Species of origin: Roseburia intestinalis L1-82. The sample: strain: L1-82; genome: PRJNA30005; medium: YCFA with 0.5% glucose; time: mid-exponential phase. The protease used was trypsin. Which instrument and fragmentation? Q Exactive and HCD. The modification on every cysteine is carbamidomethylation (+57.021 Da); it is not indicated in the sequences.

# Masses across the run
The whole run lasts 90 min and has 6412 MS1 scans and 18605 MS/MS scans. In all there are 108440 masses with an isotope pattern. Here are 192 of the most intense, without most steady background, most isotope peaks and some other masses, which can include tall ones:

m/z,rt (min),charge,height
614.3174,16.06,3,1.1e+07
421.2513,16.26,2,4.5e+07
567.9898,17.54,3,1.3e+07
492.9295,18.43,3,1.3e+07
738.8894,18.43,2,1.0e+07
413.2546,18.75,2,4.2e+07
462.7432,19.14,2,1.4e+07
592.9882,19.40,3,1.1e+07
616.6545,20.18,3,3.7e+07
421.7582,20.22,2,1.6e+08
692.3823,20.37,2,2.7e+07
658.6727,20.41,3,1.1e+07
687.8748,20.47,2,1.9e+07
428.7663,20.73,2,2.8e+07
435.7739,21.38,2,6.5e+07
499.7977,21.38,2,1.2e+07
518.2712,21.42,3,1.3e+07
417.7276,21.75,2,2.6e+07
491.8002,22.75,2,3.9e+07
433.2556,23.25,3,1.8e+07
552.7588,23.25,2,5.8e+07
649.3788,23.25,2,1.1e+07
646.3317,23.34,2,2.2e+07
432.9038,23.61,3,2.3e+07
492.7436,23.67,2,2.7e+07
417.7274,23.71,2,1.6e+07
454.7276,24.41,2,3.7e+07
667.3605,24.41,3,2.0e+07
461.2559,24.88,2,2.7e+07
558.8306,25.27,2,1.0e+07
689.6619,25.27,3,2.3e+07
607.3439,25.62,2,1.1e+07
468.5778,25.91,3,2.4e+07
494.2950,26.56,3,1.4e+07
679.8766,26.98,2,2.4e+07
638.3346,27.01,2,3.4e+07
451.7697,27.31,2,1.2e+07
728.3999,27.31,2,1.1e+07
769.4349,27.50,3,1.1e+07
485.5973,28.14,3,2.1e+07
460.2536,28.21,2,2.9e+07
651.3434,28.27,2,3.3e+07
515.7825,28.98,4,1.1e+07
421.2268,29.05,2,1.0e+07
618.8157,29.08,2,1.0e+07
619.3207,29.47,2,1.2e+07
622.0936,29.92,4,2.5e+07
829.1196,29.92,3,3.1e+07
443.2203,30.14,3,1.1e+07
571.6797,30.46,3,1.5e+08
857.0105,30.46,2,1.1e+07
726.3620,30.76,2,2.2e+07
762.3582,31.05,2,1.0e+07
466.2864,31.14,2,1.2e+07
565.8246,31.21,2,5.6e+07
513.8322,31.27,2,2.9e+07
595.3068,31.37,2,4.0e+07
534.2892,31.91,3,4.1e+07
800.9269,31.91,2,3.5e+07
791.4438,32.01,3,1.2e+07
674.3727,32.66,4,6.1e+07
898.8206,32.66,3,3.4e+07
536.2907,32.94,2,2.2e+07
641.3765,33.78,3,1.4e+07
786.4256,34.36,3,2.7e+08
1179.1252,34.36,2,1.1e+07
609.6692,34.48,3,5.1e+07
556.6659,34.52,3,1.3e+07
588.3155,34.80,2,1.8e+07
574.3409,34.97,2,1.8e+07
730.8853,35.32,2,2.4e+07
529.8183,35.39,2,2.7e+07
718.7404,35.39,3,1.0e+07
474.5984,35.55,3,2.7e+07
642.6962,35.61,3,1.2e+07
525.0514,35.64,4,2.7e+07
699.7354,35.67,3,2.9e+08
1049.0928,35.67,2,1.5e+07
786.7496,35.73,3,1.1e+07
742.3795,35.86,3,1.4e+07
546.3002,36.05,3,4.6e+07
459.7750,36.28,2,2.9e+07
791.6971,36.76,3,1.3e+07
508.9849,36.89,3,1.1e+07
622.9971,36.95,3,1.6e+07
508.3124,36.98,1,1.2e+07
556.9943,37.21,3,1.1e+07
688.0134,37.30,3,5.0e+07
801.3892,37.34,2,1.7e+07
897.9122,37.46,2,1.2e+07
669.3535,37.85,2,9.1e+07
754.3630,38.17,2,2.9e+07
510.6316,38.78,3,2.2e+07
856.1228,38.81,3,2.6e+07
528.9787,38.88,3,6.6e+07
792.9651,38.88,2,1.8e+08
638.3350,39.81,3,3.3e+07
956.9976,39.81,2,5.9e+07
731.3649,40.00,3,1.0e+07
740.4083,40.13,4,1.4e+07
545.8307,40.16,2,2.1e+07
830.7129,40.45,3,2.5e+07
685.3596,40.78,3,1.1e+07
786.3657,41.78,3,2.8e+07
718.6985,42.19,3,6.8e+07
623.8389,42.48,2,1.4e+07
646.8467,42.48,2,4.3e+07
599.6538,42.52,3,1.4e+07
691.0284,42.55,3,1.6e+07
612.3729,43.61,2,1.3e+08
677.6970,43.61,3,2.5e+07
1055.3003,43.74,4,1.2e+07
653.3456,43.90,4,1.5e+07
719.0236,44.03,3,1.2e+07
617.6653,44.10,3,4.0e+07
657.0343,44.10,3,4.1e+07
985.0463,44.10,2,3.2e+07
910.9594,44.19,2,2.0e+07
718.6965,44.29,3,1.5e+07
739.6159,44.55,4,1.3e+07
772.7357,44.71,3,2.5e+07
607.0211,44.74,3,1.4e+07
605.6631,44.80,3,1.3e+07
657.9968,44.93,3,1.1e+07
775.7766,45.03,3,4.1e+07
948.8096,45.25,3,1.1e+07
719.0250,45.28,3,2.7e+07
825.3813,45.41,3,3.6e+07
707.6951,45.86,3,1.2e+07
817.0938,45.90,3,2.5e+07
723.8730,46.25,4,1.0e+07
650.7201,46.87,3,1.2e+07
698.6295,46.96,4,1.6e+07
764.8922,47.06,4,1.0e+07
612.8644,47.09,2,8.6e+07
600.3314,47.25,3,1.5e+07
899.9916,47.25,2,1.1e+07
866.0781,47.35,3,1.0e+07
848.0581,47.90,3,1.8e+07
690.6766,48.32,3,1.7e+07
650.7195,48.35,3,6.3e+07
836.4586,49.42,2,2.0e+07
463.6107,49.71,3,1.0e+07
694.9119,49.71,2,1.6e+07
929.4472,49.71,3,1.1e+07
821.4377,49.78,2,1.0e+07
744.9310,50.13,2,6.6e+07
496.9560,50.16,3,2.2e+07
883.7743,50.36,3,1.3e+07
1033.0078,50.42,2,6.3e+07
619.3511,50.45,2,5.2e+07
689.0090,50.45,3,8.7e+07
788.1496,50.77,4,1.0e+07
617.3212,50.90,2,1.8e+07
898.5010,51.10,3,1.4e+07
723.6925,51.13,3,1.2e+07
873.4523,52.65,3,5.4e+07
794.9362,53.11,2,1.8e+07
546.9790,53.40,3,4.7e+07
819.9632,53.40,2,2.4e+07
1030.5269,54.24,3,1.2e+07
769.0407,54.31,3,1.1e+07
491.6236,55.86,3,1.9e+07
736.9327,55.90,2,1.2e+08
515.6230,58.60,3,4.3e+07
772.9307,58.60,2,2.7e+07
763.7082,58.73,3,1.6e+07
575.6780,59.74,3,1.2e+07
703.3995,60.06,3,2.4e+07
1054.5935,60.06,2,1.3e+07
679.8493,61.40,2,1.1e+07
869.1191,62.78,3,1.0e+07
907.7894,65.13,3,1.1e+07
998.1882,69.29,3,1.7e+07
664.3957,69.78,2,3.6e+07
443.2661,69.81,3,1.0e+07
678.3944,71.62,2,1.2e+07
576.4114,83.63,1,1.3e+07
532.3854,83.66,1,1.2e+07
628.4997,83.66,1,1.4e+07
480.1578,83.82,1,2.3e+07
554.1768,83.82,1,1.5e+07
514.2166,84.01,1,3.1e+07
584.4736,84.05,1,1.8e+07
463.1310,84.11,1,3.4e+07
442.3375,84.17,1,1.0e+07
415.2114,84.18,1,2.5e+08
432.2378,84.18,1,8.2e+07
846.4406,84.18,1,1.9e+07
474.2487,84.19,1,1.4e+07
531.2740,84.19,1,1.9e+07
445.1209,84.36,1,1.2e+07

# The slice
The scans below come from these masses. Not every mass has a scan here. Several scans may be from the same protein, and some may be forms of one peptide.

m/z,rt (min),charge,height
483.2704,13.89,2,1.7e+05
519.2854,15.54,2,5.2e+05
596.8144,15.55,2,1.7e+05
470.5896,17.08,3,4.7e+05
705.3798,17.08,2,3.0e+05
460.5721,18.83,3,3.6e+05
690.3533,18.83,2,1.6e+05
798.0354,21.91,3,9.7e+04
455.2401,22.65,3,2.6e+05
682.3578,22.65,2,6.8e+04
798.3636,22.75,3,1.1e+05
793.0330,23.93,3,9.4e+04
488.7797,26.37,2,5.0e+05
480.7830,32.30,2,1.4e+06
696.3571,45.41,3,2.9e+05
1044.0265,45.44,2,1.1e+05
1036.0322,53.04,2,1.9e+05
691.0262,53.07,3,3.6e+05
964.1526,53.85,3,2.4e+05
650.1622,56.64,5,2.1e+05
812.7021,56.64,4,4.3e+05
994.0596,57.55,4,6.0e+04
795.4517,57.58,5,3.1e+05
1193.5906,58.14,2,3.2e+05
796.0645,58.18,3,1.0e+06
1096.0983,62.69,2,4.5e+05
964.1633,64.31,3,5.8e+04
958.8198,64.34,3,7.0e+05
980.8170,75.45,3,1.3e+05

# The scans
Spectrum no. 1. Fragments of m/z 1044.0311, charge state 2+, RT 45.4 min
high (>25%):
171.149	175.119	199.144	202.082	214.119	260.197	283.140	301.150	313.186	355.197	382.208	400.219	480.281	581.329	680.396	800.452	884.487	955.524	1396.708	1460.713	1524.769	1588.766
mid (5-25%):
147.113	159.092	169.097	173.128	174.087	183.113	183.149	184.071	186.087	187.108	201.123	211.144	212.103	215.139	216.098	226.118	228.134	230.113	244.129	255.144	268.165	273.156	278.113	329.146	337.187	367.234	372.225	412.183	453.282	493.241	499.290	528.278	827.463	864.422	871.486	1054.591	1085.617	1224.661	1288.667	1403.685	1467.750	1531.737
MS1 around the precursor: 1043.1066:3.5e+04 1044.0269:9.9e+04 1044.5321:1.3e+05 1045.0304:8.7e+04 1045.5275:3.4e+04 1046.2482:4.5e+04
Peaks accounted for:
147.113  y1 +K
260.197  y2 +L
480.281  y4 +GY
581.329  y5 +T
680.396  y6 +V
827.463  y7 +F
884.487  y8 +G
955.524  y9 +A
1054.591  y10 +V
1288.667  y12 +SM[+15.9949]
1403.685  y13 +D
1460.713  y14 +G
1531.737  y15 +A
1588.766  y16 +G
199.144  b2 +VV
313.186  b3 +N
400.219  b4 +S
499.290  b5 +V
1224.661  y12-CH4SO
1396.708  y14-CH4SO
1467.750  y15-CH4SO
1524.769  y16-CH4SO
382.208  b4-H2O
171.149  a2
372.225  a4
169.097  SV-H2O internal
173.128  VT-CO internal
174.087  NS-CO internal
183.113  VT-H2O internal
184.071  NS-H2O internal
186.087  GAG internal
187.108  SV internal
201.123  VT internal
202.082  NS internal
214.119  VN internal
226.118  SVG-H2O internal
228.134  VGA internal
244.129  SVG internal
283.140  VNS-H2O internal
301.150  VNS internal
Proposed sequence: VVNSVGAGDSM[+15.9949]VAGFVTGYLK
P(correct): 99%
Next best: none

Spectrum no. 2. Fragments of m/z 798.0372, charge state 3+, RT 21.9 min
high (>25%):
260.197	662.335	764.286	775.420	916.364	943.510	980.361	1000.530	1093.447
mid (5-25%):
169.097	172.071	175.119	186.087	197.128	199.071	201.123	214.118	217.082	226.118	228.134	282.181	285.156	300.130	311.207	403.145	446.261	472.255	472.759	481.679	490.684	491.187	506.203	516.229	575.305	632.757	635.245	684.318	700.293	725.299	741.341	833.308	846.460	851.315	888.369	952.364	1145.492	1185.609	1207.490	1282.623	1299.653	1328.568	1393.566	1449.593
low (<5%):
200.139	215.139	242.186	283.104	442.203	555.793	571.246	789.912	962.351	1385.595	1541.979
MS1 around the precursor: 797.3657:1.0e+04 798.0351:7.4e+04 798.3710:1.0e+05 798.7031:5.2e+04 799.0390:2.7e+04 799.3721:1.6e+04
Peaks accounted for:
260.197  y2 +IK
446.261  y4 +AD
575.305  y5 +E
662.335  y6 +S
775.420  y7 +I
846.460  y8 +A
943.510  y9 +P
472.255  y9++
1000.530  y10 +G
1185.609  y12 +GQ
1299.653  y13 +N
506.203  b4
635.245  b5 +E
764.286  b6 +E
851.315  b7 +S
980.361  b8 +E
490.684  b8++
1093.447  b9 +I
1207.490  b10 +N
632.757  b11++ +G
1449.593  b13 +QG
725.299  b13++
242.186  y2-H2O
555.793  y11-H2O++
1282.623  y13-NH3
442.203  b4-CH4SO
571.246  b5-CH4SO
700.293  b6-CH4SO
833.308  b7-H2O
916.364  b8-CH4SO
962.351  b8-H2O
481.679  b8-H2O++
1328.568  b12-CH4SO
1385.595  b13-CH4SO
952.364  a8
169.097  PA internal
172.071  NG internal
186.087  GQ internal
199.071  ES-H2O internal
200.139  IN-CO internal
201.123  IS internal
217.082  ES internal
226.118  GPA internal
228.134  IN internal
282.181  PAI internal
285.156  ING internal
300.130  NGQ internal
403.145  SEAD internal
491.187  b8++ isotope
Proposed sequence: M[+15.9949]RSDEESEINGQGPAISEADIK
P(correct): 99%
Next best: none

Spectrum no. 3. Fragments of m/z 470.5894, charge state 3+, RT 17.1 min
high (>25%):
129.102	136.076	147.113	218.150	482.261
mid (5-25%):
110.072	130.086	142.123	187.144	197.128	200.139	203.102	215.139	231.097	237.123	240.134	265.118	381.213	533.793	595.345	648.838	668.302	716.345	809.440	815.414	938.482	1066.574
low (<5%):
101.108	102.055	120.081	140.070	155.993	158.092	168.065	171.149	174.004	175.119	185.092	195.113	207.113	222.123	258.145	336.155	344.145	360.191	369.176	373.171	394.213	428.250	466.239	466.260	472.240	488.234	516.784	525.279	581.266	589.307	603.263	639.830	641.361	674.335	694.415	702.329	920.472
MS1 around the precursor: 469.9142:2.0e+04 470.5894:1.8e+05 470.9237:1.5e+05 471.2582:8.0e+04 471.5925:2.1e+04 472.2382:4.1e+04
Peaks accounted for:
147.113  y1 +K
218.150  y2 +A
381.213  y3 +Y
482.261  y4 +T
595.345  y5 +I
694.415  y6 +V
809.440  y7 +D
938.482  y8 +E
1066.574  y9 +K
533.793  y9++
648.838  y11++ +TE
215.139  b2 +IT
716.345  b6
815.414  b7 +V
129.102  y1-H2O
130.086  y1-NH3
200.139  y2-H2O
920.472  y8-H2O
525.279  y9-NH3++
589.307  y10-H2O++
639.830  y11-H2O++
197.128  b2-H2O
187.144  a2
203.102  TE-CO internal
231.097  TE internal
237.123  TY-CO internal
240.134  EK-H2O internal
258.145  EK internal
265.118  TY internal
336.155  TYA internal
344.145  EDV internal
373.171  KED internal
472.240  KEDV internal
488.234  TEKE internal
101.108  imm K
102.055  imm E
136.076  imm Y
Proposed sequence: ITEKEDVITYAK
P(correct): 99%
Next best: none

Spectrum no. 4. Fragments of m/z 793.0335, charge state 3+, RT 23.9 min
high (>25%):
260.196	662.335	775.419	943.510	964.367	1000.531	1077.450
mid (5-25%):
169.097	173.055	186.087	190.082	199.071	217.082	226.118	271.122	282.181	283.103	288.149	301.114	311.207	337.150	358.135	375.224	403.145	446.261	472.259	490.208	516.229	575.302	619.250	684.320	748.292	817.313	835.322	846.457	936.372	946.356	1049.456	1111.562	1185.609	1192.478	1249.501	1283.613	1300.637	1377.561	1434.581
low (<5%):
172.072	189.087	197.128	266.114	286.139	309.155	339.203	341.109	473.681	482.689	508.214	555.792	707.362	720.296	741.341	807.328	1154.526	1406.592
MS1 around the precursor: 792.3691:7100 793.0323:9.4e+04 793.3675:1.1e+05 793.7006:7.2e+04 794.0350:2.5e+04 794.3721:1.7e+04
Relative to scan 2, this peptide measures about 15.01 Da lighter. Recurring here: that scan's y5, y6, y7, y8, y9, y9++, y10 and y12. Shifted by that mass: scan 2's b10 to 1192.478, b13 to 1434.581.
Peaks accounted for:
260.196  y2 +IK
375.224  y3 +D
446.261  y4 +A
575.302  y5 +E
662.335  y6 +S
775.419  y7 +I
846.457  y8 +A
943.510  y9 +P
472.259  y9++
1000.531  y10 +G
1185.609  y12 +GQ
1300.637  y13 +N[+0.9840]
707.362  y14++ +I
288.149  b2 +MR
490.208  b4 +SD
619.250  b5 +E
748.292  b6 +E
835.322  b7 +S
964.367  b8 +E
482.689  b8++
1077.450  b9 +I
1192.478  b10 +N[+0.9840]
1249.501  b11 +G
1377.561  b12 +Q
1434.581  b13 +G
1111.562  y11-NH3
555.792  y11-H2O++
1283.613  y13-NH3
271.122  b2-NH3
817.313  b7-H2O
946.356  b8-H2O
473.681  b8-H2O++
720.296  a6
807.328  a7
936.372  a8
1049.456  a9
1406.592  a13
169.097  PA internal
173.055  N[+0.9840]G internal
186.087  GQ internal
189.087  ES-CO internal
199.071  ES-H2O internal
217.082  ES internal
226.118  GPA internal
282.181  PAI internal
286.139  IN[+0.9840]G internal
301.114  N[+0.9840]GQ internal
339.203  GPAI internal
358.135  N[+0.9840]GQG internal
403.145  SEAD internal
Proposed sequence: MRSDEESEIN[+0.9840]GQGPAISEADIK
P(correct): 99%
Next best: none

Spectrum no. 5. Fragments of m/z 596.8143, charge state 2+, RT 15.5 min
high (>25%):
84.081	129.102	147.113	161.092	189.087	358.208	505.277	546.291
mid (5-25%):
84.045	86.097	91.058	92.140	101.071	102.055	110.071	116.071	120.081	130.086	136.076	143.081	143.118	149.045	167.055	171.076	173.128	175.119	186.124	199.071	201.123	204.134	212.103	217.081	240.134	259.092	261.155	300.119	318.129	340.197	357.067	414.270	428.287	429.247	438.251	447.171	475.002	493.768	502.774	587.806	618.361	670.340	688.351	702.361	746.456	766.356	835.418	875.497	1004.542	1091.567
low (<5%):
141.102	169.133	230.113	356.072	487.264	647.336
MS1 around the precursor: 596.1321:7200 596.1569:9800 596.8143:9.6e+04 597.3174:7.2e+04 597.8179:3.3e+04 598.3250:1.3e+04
Peaks accounted for:
147.113  y1 +K
204.134  y2 +G
261.155  y3 +G
358.208  y4 +P
505.277  y5 +F
618.361  y6 +I
746.456  y7 +K
875.497  y8 +E
438.251  y8++
1004.542  y9 +E
502.774  y9++
1091.567  y10 +S
546.291  y10++
189.087  b2 +TS
318.129  b3 +E
447.171  b4 +E
688.351  b6 +KI
835.418  b7 +F
129.102  y1-H2O
130.086  y1-NH3
186.124  y2-H2O
340.197  y4-H2O
429.247  y8-H2O++
493.768  y9-H2O++
171.076  b2-H2O
300.119  b3-H2O
670.340  b6-H2O
161.092  a2
587.806  parent-H2O++
199.071  SE-H2O internal
212.103  PGG internal
217.081  SE internal
259.092  EE internal
84.045  imm E-H2O
84.081  imm K-NH3
86.097  imm L/I
102.055  imm E
120.081  imm F
Proposed sequence: TSEEKIFPGGK
P(correct): 99%
Next best: none

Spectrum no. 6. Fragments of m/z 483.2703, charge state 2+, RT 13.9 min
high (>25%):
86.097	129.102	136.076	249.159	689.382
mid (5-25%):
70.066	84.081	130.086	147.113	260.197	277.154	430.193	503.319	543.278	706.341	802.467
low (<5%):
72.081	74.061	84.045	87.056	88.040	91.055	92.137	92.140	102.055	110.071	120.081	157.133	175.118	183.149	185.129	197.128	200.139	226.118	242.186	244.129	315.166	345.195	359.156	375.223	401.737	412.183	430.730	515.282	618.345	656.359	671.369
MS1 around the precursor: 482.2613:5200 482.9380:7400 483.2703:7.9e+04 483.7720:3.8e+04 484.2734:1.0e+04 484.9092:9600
Peaks accounted for:
147.113  y1 +K
260.197  y2 +L
375.223  y3 +D
503.319  y4 +K
618.345  y5 +D
689.382  y6 +A
345.195  y6++
802.467  y7 +L
401.737  y7++
277.154  b2 +YL
706.341  b6
129.102  y1-H2O
130.086  y1-NH3
242.186  y2-H2O
671.369  y6-H2O
249.159  a2
157.133  LA-CO internal
185.129  LA internal
244.129  DK internal
315.166  ADK internal
359.156  DKD internal
430.193  ADKD internal
84.081  imm K-NH3
86.097  imm L/I
88.040  imm D
136.076  imm Y
Proposed sequence: YLADKDLK
P(correct): 99%
Next best: none

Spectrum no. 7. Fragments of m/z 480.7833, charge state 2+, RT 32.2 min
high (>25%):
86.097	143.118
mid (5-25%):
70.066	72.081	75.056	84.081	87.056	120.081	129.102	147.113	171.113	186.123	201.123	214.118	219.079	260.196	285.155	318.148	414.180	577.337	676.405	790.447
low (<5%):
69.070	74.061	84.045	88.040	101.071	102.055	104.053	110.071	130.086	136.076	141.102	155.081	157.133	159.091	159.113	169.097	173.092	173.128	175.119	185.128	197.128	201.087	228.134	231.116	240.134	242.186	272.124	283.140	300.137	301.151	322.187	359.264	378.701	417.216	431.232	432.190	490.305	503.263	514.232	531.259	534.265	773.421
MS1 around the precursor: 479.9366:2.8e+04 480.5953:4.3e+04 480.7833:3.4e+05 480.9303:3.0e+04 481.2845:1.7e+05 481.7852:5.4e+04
Peaks accounted for:
147.113  y1 +K
260.196  y2 +L
359.264  y3 +V
490.305  y4 +M
577.337  y5 +S
676.405  y6 +V
790.447  y7 +N
171.113  b2 +GI
285.155  b3 +N
129.102  y1-H2O
130.086  y1-NH3
242.186  y2-H2O
773.421  y7-NH3
143.118  a2
186.123  NV-CO internal
214.118  NV internal
219.079  SM internal
228.134  IN internal
231.116  MV internal
283.140  NVS-H2O internal
300.137  VSM-H2O internal
301.151  NVS internal
318.148  VSM internal
417.216  VSMV internal
431.232  SMVL internal
432.190  NVSM internal
72.081  imm V
84.081  imm K-NH3
86.097  imm L/I
87.056  imm N
104.053  imm M
Proposed sequence: GINVSMVLK
P(correct): 99%
Next best: none

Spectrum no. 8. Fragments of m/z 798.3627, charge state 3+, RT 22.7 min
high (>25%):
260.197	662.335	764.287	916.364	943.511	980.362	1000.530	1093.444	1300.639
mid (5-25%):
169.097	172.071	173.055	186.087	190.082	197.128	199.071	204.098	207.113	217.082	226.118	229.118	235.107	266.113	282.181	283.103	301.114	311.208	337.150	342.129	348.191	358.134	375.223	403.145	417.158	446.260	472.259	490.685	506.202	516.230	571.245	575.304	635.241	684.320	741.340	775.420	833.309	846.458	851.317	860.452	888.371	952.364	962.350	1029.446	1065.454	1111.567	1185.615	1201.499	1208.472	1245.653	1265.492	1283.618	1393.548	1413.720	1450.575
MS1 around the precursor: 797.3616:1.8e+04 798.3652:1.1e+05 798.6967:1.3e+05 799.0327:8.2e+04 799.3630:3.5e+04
Compared with scan 2, the neutral mass is about 0.98 Da heavier. Shared peaks include that scan's y5, y6, y7, y8, y9, y9++, y10 and y12. Shifted by that mass: scan 2's b10 to 1208.472, b13 to 1450.575, y13 to 1300.639.
Peaks accounted for:
260.197  y2 +IK
375.223  y3 +D
446.260  y4 +A
575.304  y5 +E
662.335  y6 +S
775.420  y7 +I
846.458  y8 +A
943.511  y9 +P
472.259  y9++
1000.530  y10 +G
1185.615  y12 +GQ
1300.639  y13 +N[+0.9840]
1413.720  y14 +I
506.202  b4
635.241  b5 +E
764.287  b6 +E
851.317  b7 +S
980.362  b8 +E
490.685  b8++
1093.444  b9 +I
1208.472  b10 +N[+0.9840]
1265.492  b11 +G
1393.548  b12 +Q
1450.575  b13 +G
1111.567  y11-NH3
1283.618  y13-NH3
571.245  b5-CH4SO
833.309  b7-H2O
417.158  b7-H2O++
916.364  b8-CH4SO
962.350  b8-H2O
1029.446  b9-CH4SO
1201.499  b11-CH4SO
952.364  a8
1065.454  a9
169.097  PA internal
173.055  N[+0.9840]G internal
186.087  GQ internal
199.071  ES-H2O internal
217.082  ES internal
226.118  GPA internal
229.118  IN[+0.9840] internal
282.181  PAI internal
301.114  N[+0.9840]GQ internal
358.134  N[+0.9840]GQG internal
403.145  SEAD internal
Proposed sequence: M[+15.9949]RSDEESEIN[+0.9840]GQGPAISEADIK
P(correct): 99%
Next best: none

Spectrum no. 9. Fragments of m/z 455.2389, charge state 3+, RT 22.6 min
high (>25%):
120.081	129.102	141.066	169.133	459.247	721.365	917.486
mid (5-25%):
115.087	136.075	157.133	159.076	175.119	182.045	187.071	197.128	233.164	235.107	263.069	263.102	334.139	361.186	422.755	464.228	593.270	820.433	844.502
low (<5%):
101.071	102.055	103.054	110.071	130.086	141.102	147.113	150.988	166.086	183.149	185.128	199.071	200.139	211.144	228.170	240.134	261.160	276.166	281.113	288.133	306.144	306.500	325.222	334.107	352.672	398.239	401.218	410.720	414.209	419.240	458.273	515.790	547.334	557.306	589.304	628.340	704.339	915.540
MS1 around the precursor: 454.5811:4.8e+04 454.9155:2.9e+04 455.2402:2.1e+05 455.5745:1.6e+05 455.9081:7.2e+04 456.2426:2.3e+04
Peaks accounted for:
175.119  y1 +R
276.166  y2 +T
464.228  y4 +GM
593.270  y5 +E
721.365  y6 +K
361.186  y6++
820.433  y7 +V
410.720  y7++
917.486  y8 +P
459.247  y8++
515.790  y9++ +I
187.071  b2 +AD
334.139  b3 +F
288.133  y5-H2O++
704.339  y6-NH3
352.672  y6-NH3++
159.076  a2
306.144  a3
169.133  PV-CO internal
183.149  IP-CO internal
197.128  PV internal
211.144  IP internal
228.170  VK internal
233.164  FI-CO internal
235.107  DF-CO internal
261.160  FI internal
263.102  DF internal
325.222  PVK internal
102.055  imm E
120.081  imm F
Proposed sequence: ADFIPVKEGMTR
P(correct): 99%
Next best: none

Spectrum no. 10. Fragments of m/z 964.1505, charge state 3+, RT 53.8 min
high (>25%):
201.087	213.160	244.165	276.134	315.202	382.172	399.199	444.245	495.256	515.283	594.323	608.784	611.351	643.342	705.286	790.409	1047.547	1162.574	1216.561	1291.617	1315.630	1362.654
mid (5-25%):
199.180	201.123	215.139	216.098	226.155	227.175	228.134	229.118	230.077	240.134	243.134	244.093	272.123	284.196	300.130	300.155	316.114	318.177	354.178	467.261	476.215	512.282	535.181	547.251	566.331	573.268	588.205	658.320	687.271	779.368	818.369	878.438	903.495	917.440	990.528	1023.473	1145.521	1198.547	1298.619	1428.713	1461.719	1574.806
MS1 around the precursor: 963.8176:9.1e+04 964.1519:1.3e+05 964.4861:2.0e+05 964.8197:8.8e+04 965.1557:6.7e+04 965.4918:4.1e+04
Peaks accounted for:
244.165  y2 +PK
315.202  y3 +A
444.245  y4 +E
515.283  y5 +A
643.342  y6 +Q
790.409  y7 +F
903.495  y8 +I
990.528  y9 +S
1047.547  y10 +G
1162.574  y11 +D
1291.617  y12 +E
1362.654  y13 +A
1461.719  y14 +V
1574.806  y15 +L
300.130  b4
399.199  b5 +V
512.282  b6 +L
611.351  b7 +V
1145.521  b13
1216.561  b14 +A
1315.630  b15 +V
1428.713  b16 +L
226.155  y2-H2O
382.172  b5-NH3
495.256  b6-NH3
594.323  b7-NH3
1198.547  b14-H2O
201.087  AE internal
201.123  SI internal
213.160  VL internal
228.134  GAV internal
230.077  GDG internal
244.093  AGD internal
272.123  AEA internal
276.134  FQ internal
284.196  AVL internal
300.155  VAE internal
316.114  AED internal
476.215  FQAE internal
Proposed sequence: GAGNVLVSM[+15.9949]AGDGAVLVAEDGSIFQAEAPK picked at isotope +1
P(correct): 99%
Next best: none

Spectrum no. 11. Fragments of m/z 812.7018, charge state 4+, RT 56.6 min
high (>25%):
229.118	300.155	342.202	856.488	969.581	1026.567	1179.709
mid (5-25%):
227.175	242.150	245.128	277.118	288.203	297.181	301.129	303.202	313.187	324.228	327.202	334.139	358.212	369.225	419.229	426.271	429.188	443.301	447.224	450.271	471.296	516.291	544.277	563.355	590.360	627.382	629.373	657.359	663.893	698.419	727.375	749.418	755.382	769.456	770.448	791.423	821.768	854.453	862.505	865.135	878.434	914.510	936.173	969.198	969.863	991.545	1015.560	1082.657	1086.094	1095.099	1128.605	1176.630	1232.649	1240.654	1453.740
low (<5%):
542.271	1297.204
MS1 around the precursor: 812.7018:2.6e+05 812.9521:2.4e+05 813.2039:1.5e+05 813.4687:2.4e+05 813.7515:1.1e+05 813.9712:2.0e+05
Peaks accounted for:
303.202  y3 +GVK
450.271  y4 +F
563.355  y5 +I
749.418  y7 +GE
862.505  y8 +L
991.545  y9 +E
1128.605  y10 +H
1453.740  y13 +PNN
727.375  y13++
791.423  y14++ +K
1026.567  y18++
1095.099  y19++ +H
1176.630  y20++ +Y
1240.654  y21++ +Q
1297.204  y22++ +L
865.135  y22+++
936.173  y24+++ +NV
969.198  y25+++ +V
229.118  b2 +DL
342.202  b3 +L
1086.094  y19-H2O++
300.155  ELG internal
313.187  VNV internal
327.202  LVN internal
358.212  PFL internal
426.271  LVNV internal
429.188  QYH internal
447.224  GEIF internal
471.296  PFLI internal
542.271  LQYH internal
Proposed sequence: DLLVNVLQYHPFLIKPNNHELGEIFGVK picked at isotope +1
P(correct): 95%
Next best: none

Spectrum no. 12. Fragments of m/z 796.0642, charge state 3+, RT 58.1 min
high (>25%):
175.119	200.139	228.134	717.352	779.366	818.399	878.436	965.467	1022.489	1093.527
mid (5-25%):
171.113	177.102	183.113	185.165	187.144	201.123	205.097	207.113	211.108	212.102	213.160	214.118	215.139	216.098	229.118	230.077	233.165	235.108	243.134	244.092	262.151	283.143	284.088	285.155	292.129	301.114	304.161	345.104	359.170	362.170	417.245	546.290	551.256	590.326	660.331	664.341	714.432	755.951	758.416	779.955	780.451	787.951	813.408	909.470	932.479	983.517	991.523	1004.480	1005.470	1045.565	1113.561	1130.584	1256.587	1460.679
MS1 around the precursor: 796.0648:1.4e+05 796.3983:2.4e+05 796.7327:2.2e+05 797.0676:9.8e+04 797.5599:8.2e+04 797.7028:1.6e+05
Peaks accounted for:
175.119  y1 +R
304.161  y2 +E
417.245  y3 +L
546.290  y4 +E
660.331  y5 +N
717.352  y6 +G
818.399  y7 +T
965.467  y8 +F
1022.489  y9 +G
1093.527  y10 +A
1256.587  y11 +Y
1460.679  y13 +GF
228.134  b2 +NL
285.155  b3 +G
813.408  b8
983.517  b10 +LG
1130.584  b11 +F
1004.480  y9-H2O
1005.470  y9-NH3
211.108  b2-NH3
909.470  b9-NH3
1113.561  b11-NH3
200.139  a2
171.113  LG internal
177.102  GF-CO internal
205.097  GF internal
207.113  YA-CO internal
215.139  LE-CO internal
216.098  NT internal
235.108  YA internal
243.134  LE internal
244.092  EN internal
292.129  YAG internal
301.114  GNE internal
Proposed sequence: NLGLENTALGFYAGFTGNELER
P(correct): 99%
Next best: none

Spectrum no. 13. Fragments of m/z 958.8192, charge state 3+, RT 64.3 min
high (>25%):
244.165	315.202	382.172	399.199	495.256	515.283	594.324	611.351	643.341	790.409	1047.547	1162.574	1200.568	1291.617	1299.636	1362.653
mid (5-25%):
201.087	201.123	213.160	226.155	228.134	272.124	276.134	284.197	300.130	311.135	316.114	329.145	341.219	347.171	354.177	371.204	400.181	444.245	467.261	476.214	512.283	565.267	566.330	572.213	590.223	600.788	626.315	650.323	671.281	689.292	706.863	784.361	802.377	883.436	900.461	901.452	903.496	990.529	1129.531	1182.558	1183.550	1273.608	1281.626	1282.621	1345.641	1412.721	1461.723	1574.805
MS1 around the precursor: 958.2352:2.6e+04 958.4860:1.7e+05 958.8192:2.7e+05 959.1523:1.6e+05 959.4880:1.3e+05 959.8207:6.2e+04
Peaks accounted for:
244.165  y2 +PK
315.202  y3 +A
444.245  y4 +E
515.283  y5 +A
643.341  y6 +Q
790.409  y7 +F
903.496  y8 +I
990.529  y9 +S
1047.547  y10 +G
1162.574  y11 +D
1291.617  y12 +E
1362.653  y13 +A
1461.723  y14 +V
1574.805  y15 +L
300.130  b4
399.199  b5 +V
512.283  b6 +L
611.351  b7 +V
900.461  b10 +SMA
1129.531  b13 +GDG
1200.568  b14 +A
1299.636  b15 +V
1412.721  b16 +L
226.155  y2-H2O
626.315  y6-NH3
1273.608  y12-H2O
382.172  b5-NH3
495.256  b6-NH3
594.324  b7-NH3
883.436  b10-NH3
1182.558  b14-H2O
1183.550  b14-NH3
1281.626  b15-H2O
371.204  a5
201.087  AE internal
201.123  SI internal
213.160  VL internal
228.134  GAV internal
272.124  AEA internal
276.134  FQ internal
284.197  AVL internal
311.135  QAE-H2O internal
316.114  AED internal
329.145  QAE internal
341.219  GAVL internal
347.171  FQA internal
400.181  QAEA internal
476.214  FQAE internal
1282.621  b15-H2O isotope
Proposed sequence: GAGNVLVSMAGDGAVLVAEDGSIFQAEAPK picked at isotope +1
P(correct): 99%
Next best: none

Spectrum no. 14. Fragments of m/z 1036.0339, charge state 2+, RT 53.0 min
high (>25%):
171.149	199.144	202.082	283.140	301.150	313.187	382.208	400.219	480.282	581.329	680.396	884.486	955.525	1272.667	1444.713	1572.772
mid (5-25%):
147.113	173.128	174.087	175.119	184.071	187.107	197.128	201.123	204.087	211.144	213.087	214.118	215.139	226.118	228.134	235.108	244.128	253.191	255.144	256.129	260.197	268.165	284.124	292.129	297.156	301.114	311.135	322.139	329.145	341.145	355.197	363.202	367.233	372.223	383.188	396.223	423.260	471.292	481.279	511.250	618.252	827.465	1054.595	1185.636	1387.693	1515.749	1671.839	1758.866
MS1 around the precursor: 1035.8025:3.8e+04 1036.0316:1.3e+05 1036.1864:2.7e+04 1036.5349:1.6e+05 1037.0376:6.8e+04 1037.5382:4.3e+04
Relative to scan 1, the neutral mass is about 15.99 Da lighter. Recurring here: that scan's y2, y4, y5, y6, y7, y8, y9 and y10. Shifted by that mass: that scan's y12 to 1272.667, y13 to 1387.693, y14 to 1444.713, y15 to 1515.749, y16 to 1572.772.
Peaks accounted for:
147.113  y1 +K
260.197  y2 +L
423.260  y3 +Y
480.282  y4 +G
581.329  y5 +T
680.396  y6 +V
827.465  y7 +F
884.486  y8 +G
955.525  y9 +A
1054.595  y10 +V
1185.636  y11 +M
1272.667  y12 +S
1387.693  y13 +D
1444.713  y14 +G
1515.749  y15 +A
1572.772  y16 +G
1671.839  y17 +V
1758.866  y18 +S
199.144  b2 +VV
313.187  b3 +N
400.219  b4 +S
382.208  b4-H2O
383.188  b4-NH3
481.279  b5-H2O
171.149  a2
372.223  a4
173.128  VT-CO internal
174.087  NS-CO internal
184.071  NS-H2O internal
187.107  SV internal
201.123  VT internal
202.082  NS internal
214.118  VN internal
226.118  SVG-H2O internal
228.134  VGA internal
244.128  SVG internal
283.140  VNS-H2O internal
301.114  GAGD internal
301.150  VNS internal
322.139  TGY internal
Proposed sequence: VVNSVGAGDSMVAGFVTGYLK
P(correct): 99%
Next best: none

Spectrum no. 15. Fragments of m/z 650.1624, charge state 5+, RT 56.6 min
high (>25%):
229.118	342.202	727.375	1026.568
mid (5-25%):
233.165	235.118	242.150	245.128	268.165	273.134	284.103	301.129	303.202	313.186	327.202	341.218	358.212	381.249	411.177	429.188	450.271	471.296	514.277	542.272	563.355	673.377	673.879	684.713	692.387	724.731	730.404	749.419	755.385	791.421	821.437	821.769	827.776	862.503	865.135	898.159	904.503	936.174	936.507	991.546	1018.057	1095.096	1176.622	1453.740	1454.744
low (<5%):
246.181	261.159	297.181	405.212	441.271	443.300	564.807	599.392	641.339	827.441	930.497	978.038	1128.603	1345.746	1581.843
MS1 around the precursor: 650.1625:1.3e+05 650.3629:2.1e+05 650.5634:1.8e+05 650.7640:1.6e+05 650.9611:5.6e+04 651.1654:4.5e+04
Peaks accounted for:
246.181  y2 +VK
303.202  y3 +G
450.271  y4 +F
563.355  y5 +I
749.419  y7 +GE
862.503  y8 +L
991.546  y9 +E
1128.603  y10 +H
564.807  y10++
1453.740  y13 +PNN
727.375  y13++
1581.843  y14 +K
791.421  y14++
904.503  y16++ +LI
978.038  y17++ +F
1026.568  y18++ +P
684.713  y18+++
1095.096  y19++ +H
730.404  y19+++
1176.622  y20++ +Y
827.441  y21+++ +Q
865.135  y22+++ +L
898.159  y23+++ +V
936.174  y24+++ +N
229.118  b2 +DL
342.202  b3 +L
441.271  b4 +V
1018.057  y18-NH3++
233.165  FL-CO internal
235.118  HP internal
242.150  LQ internal
245.128  PF internal
261.159  FL internal
273.134  YH-CO internal
301.129  YH internal
313.186  VNV internal
327.202  LVN internal
341.218  VLQ internal
358.212  PFL internal
405.212  LQY internal
429.188  QYH internal
471.296  PFLI internal
542.272  LQYH internal
599.392  PFLIK internal
827.776  y21+++ isotope
936.507  y24+++ isotope
1454.744  y13 isotope
Proposed sequence: DLLVNVLQYHPFLIKPNNHELGEIFGVK
P(correct): 99%
Next best: none

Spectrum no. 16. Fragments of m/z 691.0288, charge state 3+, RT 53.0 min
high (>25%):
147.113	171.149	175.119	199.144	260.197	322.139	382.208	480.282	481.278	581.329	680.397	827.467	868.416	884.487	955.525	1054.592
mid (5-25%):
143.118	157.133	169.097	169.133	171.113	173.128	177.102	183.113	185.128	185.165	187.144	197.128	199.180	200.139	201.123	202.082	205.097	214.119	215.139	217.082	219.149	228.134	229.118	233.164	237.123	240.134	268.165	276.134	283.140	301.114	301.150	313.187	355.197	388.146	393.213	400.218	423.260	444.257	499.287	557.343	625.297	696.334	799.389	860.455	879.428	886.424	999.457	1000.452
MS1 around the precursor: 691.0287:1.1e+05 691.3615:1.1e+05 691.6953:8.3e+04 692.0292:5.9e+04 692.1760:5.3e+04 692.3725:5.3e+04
Same neutral mass as scan 14, at another charge and at about the same time. The peaks in common include scan 14's y3, y4, y5, y6, y7, y8, y9 and y10.
Peaks accounted for:
147.113  y1 +K
260.197  y2 +L
423.260  y3 +Y
480.282  y4 +G
581.329  y5 +T
680.397  y6 +V
827.467  y7 +F
884.487  y8 +G
955.525  y9 +A
1054.592  y10 +V
199.144  b2 +VV
313.187  b3 +N
400.218  b4 +S
499.287  b5 +V
799.389  b9
886.424  b10 +S
382.208  b4-H2O
481.278  b5-H2O
868.416  b10-H2O
999.457  b11-H2O
171.149  a2
143.118  VA-CO internal
171.113  VA internal
173.128  VT-CO internal
177.102  GF-CO internal
183.113  VT-H2O internal
201.123  VT internal
202.082  NS internal
205.097  GF internal
214.119  VN internal
228.134  VGA internal
276.134  AGF internal
283.140  VNS-H2O internal
301.114  GAGD internal
301.150  VNS internal
322.139  TGY internal
1000.452  b11-H2O isotope
Proposed sequence: VVNSVGAGDSMVAGFVTGYLK
P(correct): 99%
Next best: none

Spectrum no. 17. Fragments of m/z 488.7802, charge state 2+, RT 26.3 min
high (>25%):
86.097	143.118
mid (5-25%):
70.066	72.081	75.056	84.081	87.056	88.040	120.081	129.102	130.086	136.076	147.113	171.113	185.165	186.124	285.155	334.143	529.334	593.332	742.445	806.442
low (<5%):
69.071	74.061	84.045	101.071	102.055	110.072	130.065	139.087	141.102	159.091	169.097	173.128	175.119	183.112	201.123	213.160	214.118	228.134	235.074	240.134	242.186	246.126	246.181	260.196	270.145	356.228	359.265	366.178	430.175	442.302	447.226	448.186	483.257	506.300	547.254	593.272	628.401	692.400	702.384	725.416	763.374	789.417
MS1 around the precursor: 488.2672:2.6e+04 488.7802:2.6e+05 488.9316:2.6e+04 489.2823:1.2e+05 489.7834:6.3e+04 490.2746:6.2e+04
Relative to scan 7, this peptide measures about 15.99 Da heavier. Shared peaks include that scan's b2, b3, y1, y2 and y3. Shifted by that mass: scan 7's y4 to 506.300, y5 to 593.332, y6 to 692.400, y7 to 806.442.
Peaks accounted for:
147.113  y1 +K
260.196  y2 +L
359.265  y3 +V
506.300  y4 +M[+15.9949]
593.332  y5 +S
692.400  y6 +V
806.442  y7 +N
171.113  b2 +GI
285.155  b3 +N
129.102  y1-H2O
130.086  y1-NH3
242.186  y2-H2O
442.302  y4-CH4SO
529.334  y5-CH4SO
628.401  y6-CH4SO
742.445  y7-CH4SO
789.417  y7-NH3
143.118  a2
185.165  VL-CO internal
186.124  NV-CO internal
213.160  VL internal
214.118  NV internal
228.134  IN internal
235.074  SM[+15.9949] internal
334.143  VSM[+15.9949] internal
447.226  SM[+15.9949]VL internal
448.186  NVSM[+15.9949] internal
72.081  imm V
84.081  imm K-NH3
86.097  imm L/I
87.056  imm N
Proposed sequence: GINVSM[+15.9949]VLK
P(correct): 99%
Next best: none

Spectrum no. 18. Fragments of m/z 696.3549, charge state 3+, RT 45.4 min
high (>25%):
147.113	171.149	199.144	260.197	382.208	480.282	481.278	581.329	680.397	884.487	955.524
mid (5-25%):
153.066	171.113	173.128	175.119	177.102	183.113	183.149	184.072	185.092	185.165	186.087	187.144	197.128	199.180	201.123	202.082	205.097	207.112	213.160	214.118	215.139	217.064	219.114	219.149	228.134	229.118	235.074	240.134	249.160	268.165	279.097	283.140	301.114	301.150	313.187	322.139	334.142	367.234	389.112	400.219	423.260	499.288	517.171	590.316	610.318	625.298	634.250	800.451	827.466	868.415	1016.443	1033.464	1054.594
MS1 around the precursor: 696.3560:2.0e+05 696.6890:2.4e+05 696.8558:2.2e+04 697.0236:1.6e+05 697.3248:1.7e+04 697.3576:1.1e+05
Same neutral mass as scan 1, at another charge and at about the same time. Recurring here: that scan's y2, y4, y5, y6, y7, y8, y9 and y10.
Peaks accounted for:
147.113  y1 +K
260.197  y2 +L
423.260  y3 +Y
480.282  y4 +G
581.329  y5 +T
680.397  y6 +V
827.466  y7 +F
884.487  y8 +G
955.524  y9 +A
1054.594  y10 +V
199.144  b2 +VV
313.187  b3 +N
400.219  b4 +S
499.288  b5 +V
1033.464  b11
382.208  b4-H2O
481.278  b5-H2O
610.318  b7-NH3
868.415  b10-H2O
1016.443  b11-NH3
171.149  a2
171.113  VA internal
173.128  VT-CO internal
177.102  GF-CO internal
183.113  VT-H2O internal
184.072  NS-H2O internal
186.087  GAG internal
201.123  VT internal
202.082  NS internal
205.097  GF internal
214.118  VN internal
217.064  SM[+15.9949]-H2O internal
228.134  VGA internal
235.074  SM[+15.9949] internal
283.140  VNS-H2O internal
301.114  GAGD internal
301.150  VNS internal
322.139  TGY internal
334.142  SM[+15.9949]V internal
Proposed sequence: VVNSVGAGDSM[+15.9949]VAGFVTGYLK
P(correct): 99%
Next best: none

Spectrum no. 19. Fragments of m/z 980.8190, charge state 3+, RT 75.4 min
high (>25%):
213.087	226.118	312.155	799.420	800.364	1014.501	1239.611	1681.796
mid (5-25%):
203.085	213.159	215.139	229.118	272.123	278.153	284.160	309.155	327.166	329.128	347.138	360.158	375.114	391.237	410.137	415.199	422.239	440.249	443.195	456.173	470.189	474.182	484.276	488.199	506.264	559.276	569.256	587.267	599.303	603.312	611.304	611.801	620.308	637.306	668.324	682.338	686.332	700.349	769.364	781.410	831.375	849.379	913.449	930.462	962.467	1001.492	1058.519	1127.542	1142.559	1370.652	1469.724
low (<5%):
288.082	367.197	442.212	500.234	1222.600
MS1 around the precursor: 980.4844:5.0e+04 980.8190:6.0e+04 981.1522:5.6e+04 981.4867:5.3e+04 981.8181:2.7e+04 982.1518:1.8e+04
Peaks accounted for:
278.153  y2 +MK
391.237  y3 +I
506.264  y4 +D
637.306  y5 +M
800.364  y6 +Y
913.449  y7 +I
1014.501  y8 +T
1142.559  y9 +Q
1239.611  y10 +P
620.308  y10++
1370.652  y11 +M
1469.724  y12 +V
1681.796  y14 +PD
488.199  b5
587.267  b6 +V
700.349  b7 +L
799.420  b8 +V
930.462  b9 +M
1001.492  b10 +A
1058.519  b11 +G
611.304  y10-H2O++
611.801  y10-NH3++
470.189  b5-H2O
569.256  b6-H2O
682.338  b7-H2O
781.410  b8-H2O
1127.542  b12-H2O
559.276  a6
203.085  MA internal
213.087  PD internal
213.159  VL internal
215.139  TI internal
226.118  PQ internal
229.118  DI internal
272.123  GDV internal
288.082  DGD internal
309.155  PQT-H2O internal
312.155  PDV internal
327.166  PQT internal
347.138  MAGS internal
360.158  MDI internal
375.114  SDGD internal
410.137  YMD internal
440.249  PQTI internal
443.195  PDVM internal
603.312  PQTIY internal
Proposed sequence: LSDGDVLVMAGSIPDVMPQTIYMDIMK picked at isotope +1
P(correct): 99%
Next best: none

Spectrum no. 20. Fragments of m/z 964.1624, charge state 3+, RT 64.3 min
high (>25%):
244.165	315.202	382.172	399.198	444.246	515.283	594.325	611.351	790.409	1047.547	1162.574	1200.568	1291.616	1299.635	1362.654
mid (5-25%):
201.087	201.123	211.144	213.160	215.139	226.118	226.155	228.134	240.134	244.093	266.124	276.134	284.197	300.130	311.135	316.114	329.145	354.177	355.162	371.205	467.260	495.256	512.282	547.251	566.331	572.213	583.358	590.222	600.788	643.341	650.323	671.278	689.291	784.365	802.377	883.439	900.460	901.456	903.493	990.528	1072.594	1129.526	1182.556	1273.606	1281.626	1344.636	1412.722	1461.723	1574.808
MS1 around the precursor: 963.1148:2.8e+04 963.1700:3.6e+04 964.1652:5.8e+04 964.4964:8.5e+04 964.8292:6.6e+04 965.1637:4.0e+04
Peaks accounted for:
244.165  y2 +PK
315.202  y3 +A
444.246  y4 +E
515.283  y5 +A
643.341  y6 +Q
790.409  y7 +F
903.493  y8 +I
990.528  y9 +S
1047.547  y10 +G
1162.574  y11 +D
1291.616  y12 +E
1362.654  y13 +A
1461.723  y14 +V
1574.808  y15 +L
300.130  b4
399.198  b5 +V
512.282  b6 +L
611.351  b7 +V
226.155  y2-H2O
1273.606  y12-H2O
1344.636  y13-H2O
382.172  b5-NH3
495.256  b6-NH3
594.325  b7-NH3
371.205  a5
583.358  a7
201.087  AE internal
201.123  SI internal
213.160  VL internal
228.134  GAV internal
244.093  AGD internal
276.134  FQ internal
284.197  AVL internal
311.135  QAE-H2O internal
316.114  AED internal
329.145  QAE internal
Proposed sequence: GAGNVLVSM[+15.9949]AGDGAVLVAEDGSIFQAEAPK picked at isotope +1
P(correct): 90%
Next best: none

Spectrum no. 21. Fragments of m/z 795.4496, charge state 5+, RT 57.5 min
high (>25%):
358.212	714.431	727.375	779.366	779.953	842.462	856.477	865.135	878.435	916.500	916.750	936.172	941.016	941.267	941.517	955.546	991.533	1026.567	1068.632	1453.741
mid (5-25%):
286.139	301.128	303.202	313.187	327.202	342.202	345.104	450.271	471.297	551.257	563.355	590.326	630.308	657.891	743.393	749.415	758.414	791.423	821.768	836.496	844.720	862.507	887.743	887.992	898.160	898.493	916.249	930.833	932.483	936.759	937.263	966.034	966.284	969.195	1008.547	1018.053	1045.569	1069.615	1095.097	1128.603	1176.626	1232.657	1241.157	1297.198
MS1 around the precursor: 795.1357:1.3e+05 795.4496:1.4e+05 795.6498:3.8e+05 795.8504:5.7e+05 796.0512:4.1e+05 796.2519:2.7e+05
Relative to scan 15, the neutral mass is about 726.44 Da heavier. Recurring here: that scan's y13++, y14++, y18++, y19++, y20++, y22+++, y23+++ and y24+++. Shifted by that mass: scan 15's b2 to 955.546 (b9 here), b3 to 1068.632 (b10 here).
Peaks accounted for:
303.202  y3 +GVK
450.271  y4 +F
563.355  y5 +I
749.415  y7 +GE
862.507  y8 +L
1128.603  y10 +HE
1453.741  y13 +PNN
727.375  y13++
791.423  y14++ +K
1026.567  y18++
1095.097  y19++ +H
1176.626  y20++ +Y
1297.198  y22++ +LQ
865.135  y22+++
898.160  y23+++ +V
936.172  y24+++ +N
969.195  y25+++ +V
842.462  b8
955.546  b9 +L
1068.632  b10 +L
1018.053  y18-NH3++
286.139  VDA internal
313.187  VNV internal
327.202  LVN internal
342.202  DLL internal
358.212  PFL internal
471.297  PFLI internal
898.493  y23+++ isotope
Proposed sequence: IVVDATKDLLVNVLQYHPFLIKPNNHELGEIFGVK
P(correct): 99%
Next best: none

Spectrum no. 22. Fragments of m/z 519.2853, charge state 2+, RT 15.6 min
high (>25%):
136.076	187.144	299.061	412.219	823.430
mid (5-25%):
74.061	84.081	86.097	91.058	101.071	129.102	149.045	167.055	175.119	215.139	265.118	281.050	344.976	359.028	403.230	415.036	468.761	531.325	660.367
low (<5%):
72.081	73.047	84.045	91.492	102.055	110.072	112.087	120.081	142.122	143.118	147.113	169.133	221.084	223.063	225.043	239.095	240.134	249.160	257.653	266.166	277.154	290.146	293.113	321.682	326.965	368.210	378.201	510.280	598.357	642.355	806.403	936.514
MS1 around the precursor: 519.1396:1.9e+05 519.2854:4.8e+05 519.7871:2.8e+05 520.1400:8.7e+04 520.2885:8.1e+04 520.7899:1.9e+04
Peaks accounted for:
175.119  y1 +R
290.146  y2 +D
403.230  y3 +L
531.325  y4 +K
266.166  y4++
660.367  y5 +E
823.430  y6 +Y
412.219  y6++
936.514  y7 +L
468.761  y7++
215.139  b2 +TL
378.201  b3 +Y
257.653  y4-NH3++
642.355  y5-H2O
321.682  y5-H2O++
806.403  y6-NH3
74.061  a1
187.144  a2
510.280  parent-H2O++
249.160  LY-CO internal
265.118  YE-CO internal
277.154  LY internal
293.113  YE internal
84.045  imm E-H2O
84.081  imm K-NH3
86.097  imm L/I
102.055  imm E
112.087  imm R-NH3
136.076  imm Y
Proposed sequence: TLYEKLDR
P(correct): 99%
Next best: none

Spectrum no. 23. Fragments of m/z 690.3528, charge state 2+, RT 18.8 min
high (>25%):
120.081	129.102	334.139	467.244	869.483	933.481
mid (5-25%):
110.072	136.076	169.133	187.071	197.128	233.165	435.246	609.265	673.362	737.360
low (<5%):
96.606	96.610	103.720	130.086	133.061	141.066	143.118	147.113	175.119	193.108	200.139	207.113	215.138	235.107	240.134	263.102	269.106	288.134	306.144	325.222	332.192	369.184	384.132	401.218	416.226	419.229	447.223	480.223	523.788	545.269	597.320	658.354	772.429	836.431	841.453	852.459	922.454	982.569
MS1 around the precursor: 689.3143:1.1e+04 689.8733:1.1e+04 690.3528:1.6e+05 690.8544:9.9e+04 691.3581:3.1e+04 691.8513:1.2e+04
Against scan 9, the neutral mass is about 16.00 Da heavier. Shared peaks include that scan's b2, b3 and y1. Moved by the same mass, divided by the ion's charge: that scan's y4 to 480.223, y5 to 609.265, y6 to 737.360, y6++ to 369.184, y7 to 836.431.
Peaks accounted for:
175.119  y1 +R
480.223  y4 +GM[+15.9949]T
609.265  y5 +E
737.360  y6 +K
369.184  y6++
836.431  y7 +V
933.481  y8 +P
467.244  y8++
523.788  y9++ +I
597.320  y10++ +F
187.071  b2 +AD
334.139  b3 +F
447.223  b4 +I
416.226  y4-CH4SO
545.269  y5-CH4SO
673.362  y6-CH4SO
772.429  y7-CH4SO
869.483  y8-CH4SO
435.246  y8-CH4SO++
982.569  y9-CH4SO
306.144  a3
419.229  a4
658.354  parent-CH4SO++
169.133  PV-CO internal
197.128  PV internal
235.107  DF-CO internal
263.102  DF internal
325.222  PVK internal
120.081  imm F
Proposed sequence: ADFIPVKEGM[+15.9949]TR
P(correct): 99%
Next best: none

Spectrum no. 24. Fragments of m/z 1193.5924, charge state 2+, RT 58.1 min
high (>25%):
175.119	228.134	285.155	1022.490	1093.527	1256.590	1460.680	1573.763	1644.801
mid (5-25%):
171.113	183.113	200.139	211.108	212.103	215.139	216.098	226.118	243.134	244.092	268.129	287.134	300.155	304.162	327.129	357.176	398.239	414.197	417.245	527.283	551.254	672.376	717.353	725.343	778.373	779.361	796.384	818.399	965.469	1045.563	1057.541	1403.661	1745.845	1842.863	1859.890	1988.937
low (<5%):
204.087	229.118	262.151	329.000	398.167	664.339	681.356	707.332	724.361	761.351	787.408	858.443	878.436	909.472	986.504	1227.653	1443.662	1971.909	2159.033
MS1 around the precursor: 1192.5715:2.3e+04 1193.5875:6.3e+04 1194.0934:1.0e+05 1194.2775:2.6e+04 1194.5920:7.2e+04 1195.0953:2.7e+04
Same neutral mass as scan 12, in a different charge state and at about the same time. The peaks in common include scan 12's y3, y6, y7, y8, y9, y10, y11 and y13.
Peaks accounted for:
175.119  y1 +R
304.162  y2 +E
417.245  y3 +L
717.353  y6 +GNE
818.399  y7 +T
965.469  y8 +F
1022.490  y9 +G
1093.527  y10 +A
1256.590  y11 +Y
1403.661  y12 +F
1460.680  y13 +G
1573.763  y14 +L
1644.801  y15 +A
1745.845  y16 +T
1859.890  y17 +N
1988.937  y18 +E
2159.033  y20 +GL
228.134  b2 +NL
285.155  b3 +G
398.239  b4 +L
527.283  b5 +E
287.134  y2-NH3
1443.662  y13-NH3
778.373  y14-H2O++
1842.863  y17-NH3
1971.909  y18-NH3
211.108  b2-NH3
268.129  b3-NH3
724.361  b7-H2O
725.343  b7-NH3
796.384  b8-NH3
909.472  b9-NH3
200.139  a2
171.113  LG internal
215.139  LE-CO internal
216.098  NT internal
243.134  LE internal
244.092  EN internal
300.155  GLE internal
357.176  LEN internal
414.197  GLEN internal
Proposed sequence: NLGLENTALGFYAGFTGNELER
P(correct): 99%
Next best: none

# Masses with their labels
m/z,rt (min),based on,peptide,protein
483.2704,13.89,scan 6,YLADKDLK,lacC
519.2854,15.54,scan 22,TLYEKLDR,lacC
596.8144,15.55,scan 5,TSEEKIFPGGK,lacC
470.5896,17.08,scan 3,ITEKEDVITYAK,lacC
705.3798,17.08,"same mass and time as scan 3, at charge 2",ITEKEDVITYAK,lacC
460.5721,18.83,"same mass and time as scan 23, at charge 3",ADFIPVKEGM[+15.9949]TR,lacC
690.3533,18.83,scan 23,ADFIPVKEGM[+15.9949]TR,lacC
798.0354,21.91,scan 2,M[+15.9949]RSDEESEINGQGPAISEADIK,lacC
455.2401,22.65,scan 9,ADFIPVKEGMTR,lacC
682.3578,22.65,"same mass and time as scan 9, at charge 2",ADFIPVKEGMTR,lacC
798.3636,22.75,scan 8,M[+15.9949]RSDEESEIN[+0.9840]GQGPAISEADIK,lacC
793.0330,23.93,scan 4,MRSDEESEIN[+0.9840]GQGPAISEADIK,lacC
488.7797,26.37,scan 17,GINVSM[+15.9949]VLK,lacC
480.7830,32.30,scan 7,GINVSMVLK,lacC
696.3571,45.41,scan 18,VVNSVGAGDSM[+15.9949]VAGFVTGYLK,lacC
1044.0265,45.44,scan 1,VVNSVGAGDSM[+15.9949]VAGFVTGYLK,lacC
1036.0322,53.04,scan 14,VVNSVGAGDSMVAGFVTGYLK,lacC
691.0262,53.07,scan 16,VVNSVGAGDSMVAGFVTGYLK,lacC
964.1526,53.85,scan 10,GAGNVLVSM[+15.9949]AGDGAVLVAEDGSIFQAEAPK picked at isotope +1,lacC
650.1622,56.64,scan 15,DLLVNVLQYHPFLIKPNNHELGEIFGVK,lacC
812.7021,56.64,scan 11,DLLVNVLQYHPFLIKPNNHELGEIFGVK picked at isotope +1,lacC
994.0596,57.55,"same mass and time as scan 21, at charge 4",IVVDATKDLLVNVLQYHPFLIKPNNHELGEIFGVK,lacC
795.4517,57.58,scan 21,IVVDATKDLLVNVLQYHPFLIKPNNHELGEIFGVK,lacC
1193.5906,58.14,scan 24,NLGLENTALGFYAGFTGNELER,lacC
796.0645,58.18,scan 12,NLGLENTALGFYAGFTGNELER,lacC
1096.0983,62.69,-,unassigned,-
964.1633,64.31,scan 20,GAGNVLVSM[+15.9949]AGDGAVLVAEDGSIFQAEAPK picked at isotope +1,lacC
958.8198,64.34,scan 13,GAGNVLVSMAGDGAVLVAEDGSIFQAEAPK picked at isotope +1,lacC
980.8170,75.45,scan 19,LSDGDVLVMAGSIPDVMPQTIYMDIMK picked at isotope +1,lacC

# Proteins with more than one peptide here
- Scans 1, 2, 3, 4, 5, 6, 7, 8, 9, 10, 11, 12, 13, 14, 15, 16, 17, 18, 19, 20, 21, 22, 23 and 24: 13 peptides of Tagatose-6-phosphate kinase (lacC, A0AAQ2Z8I7). These scans cover residues 28-69, 78-89, 94-205, 211-240 and 243-263 of its 305 residues.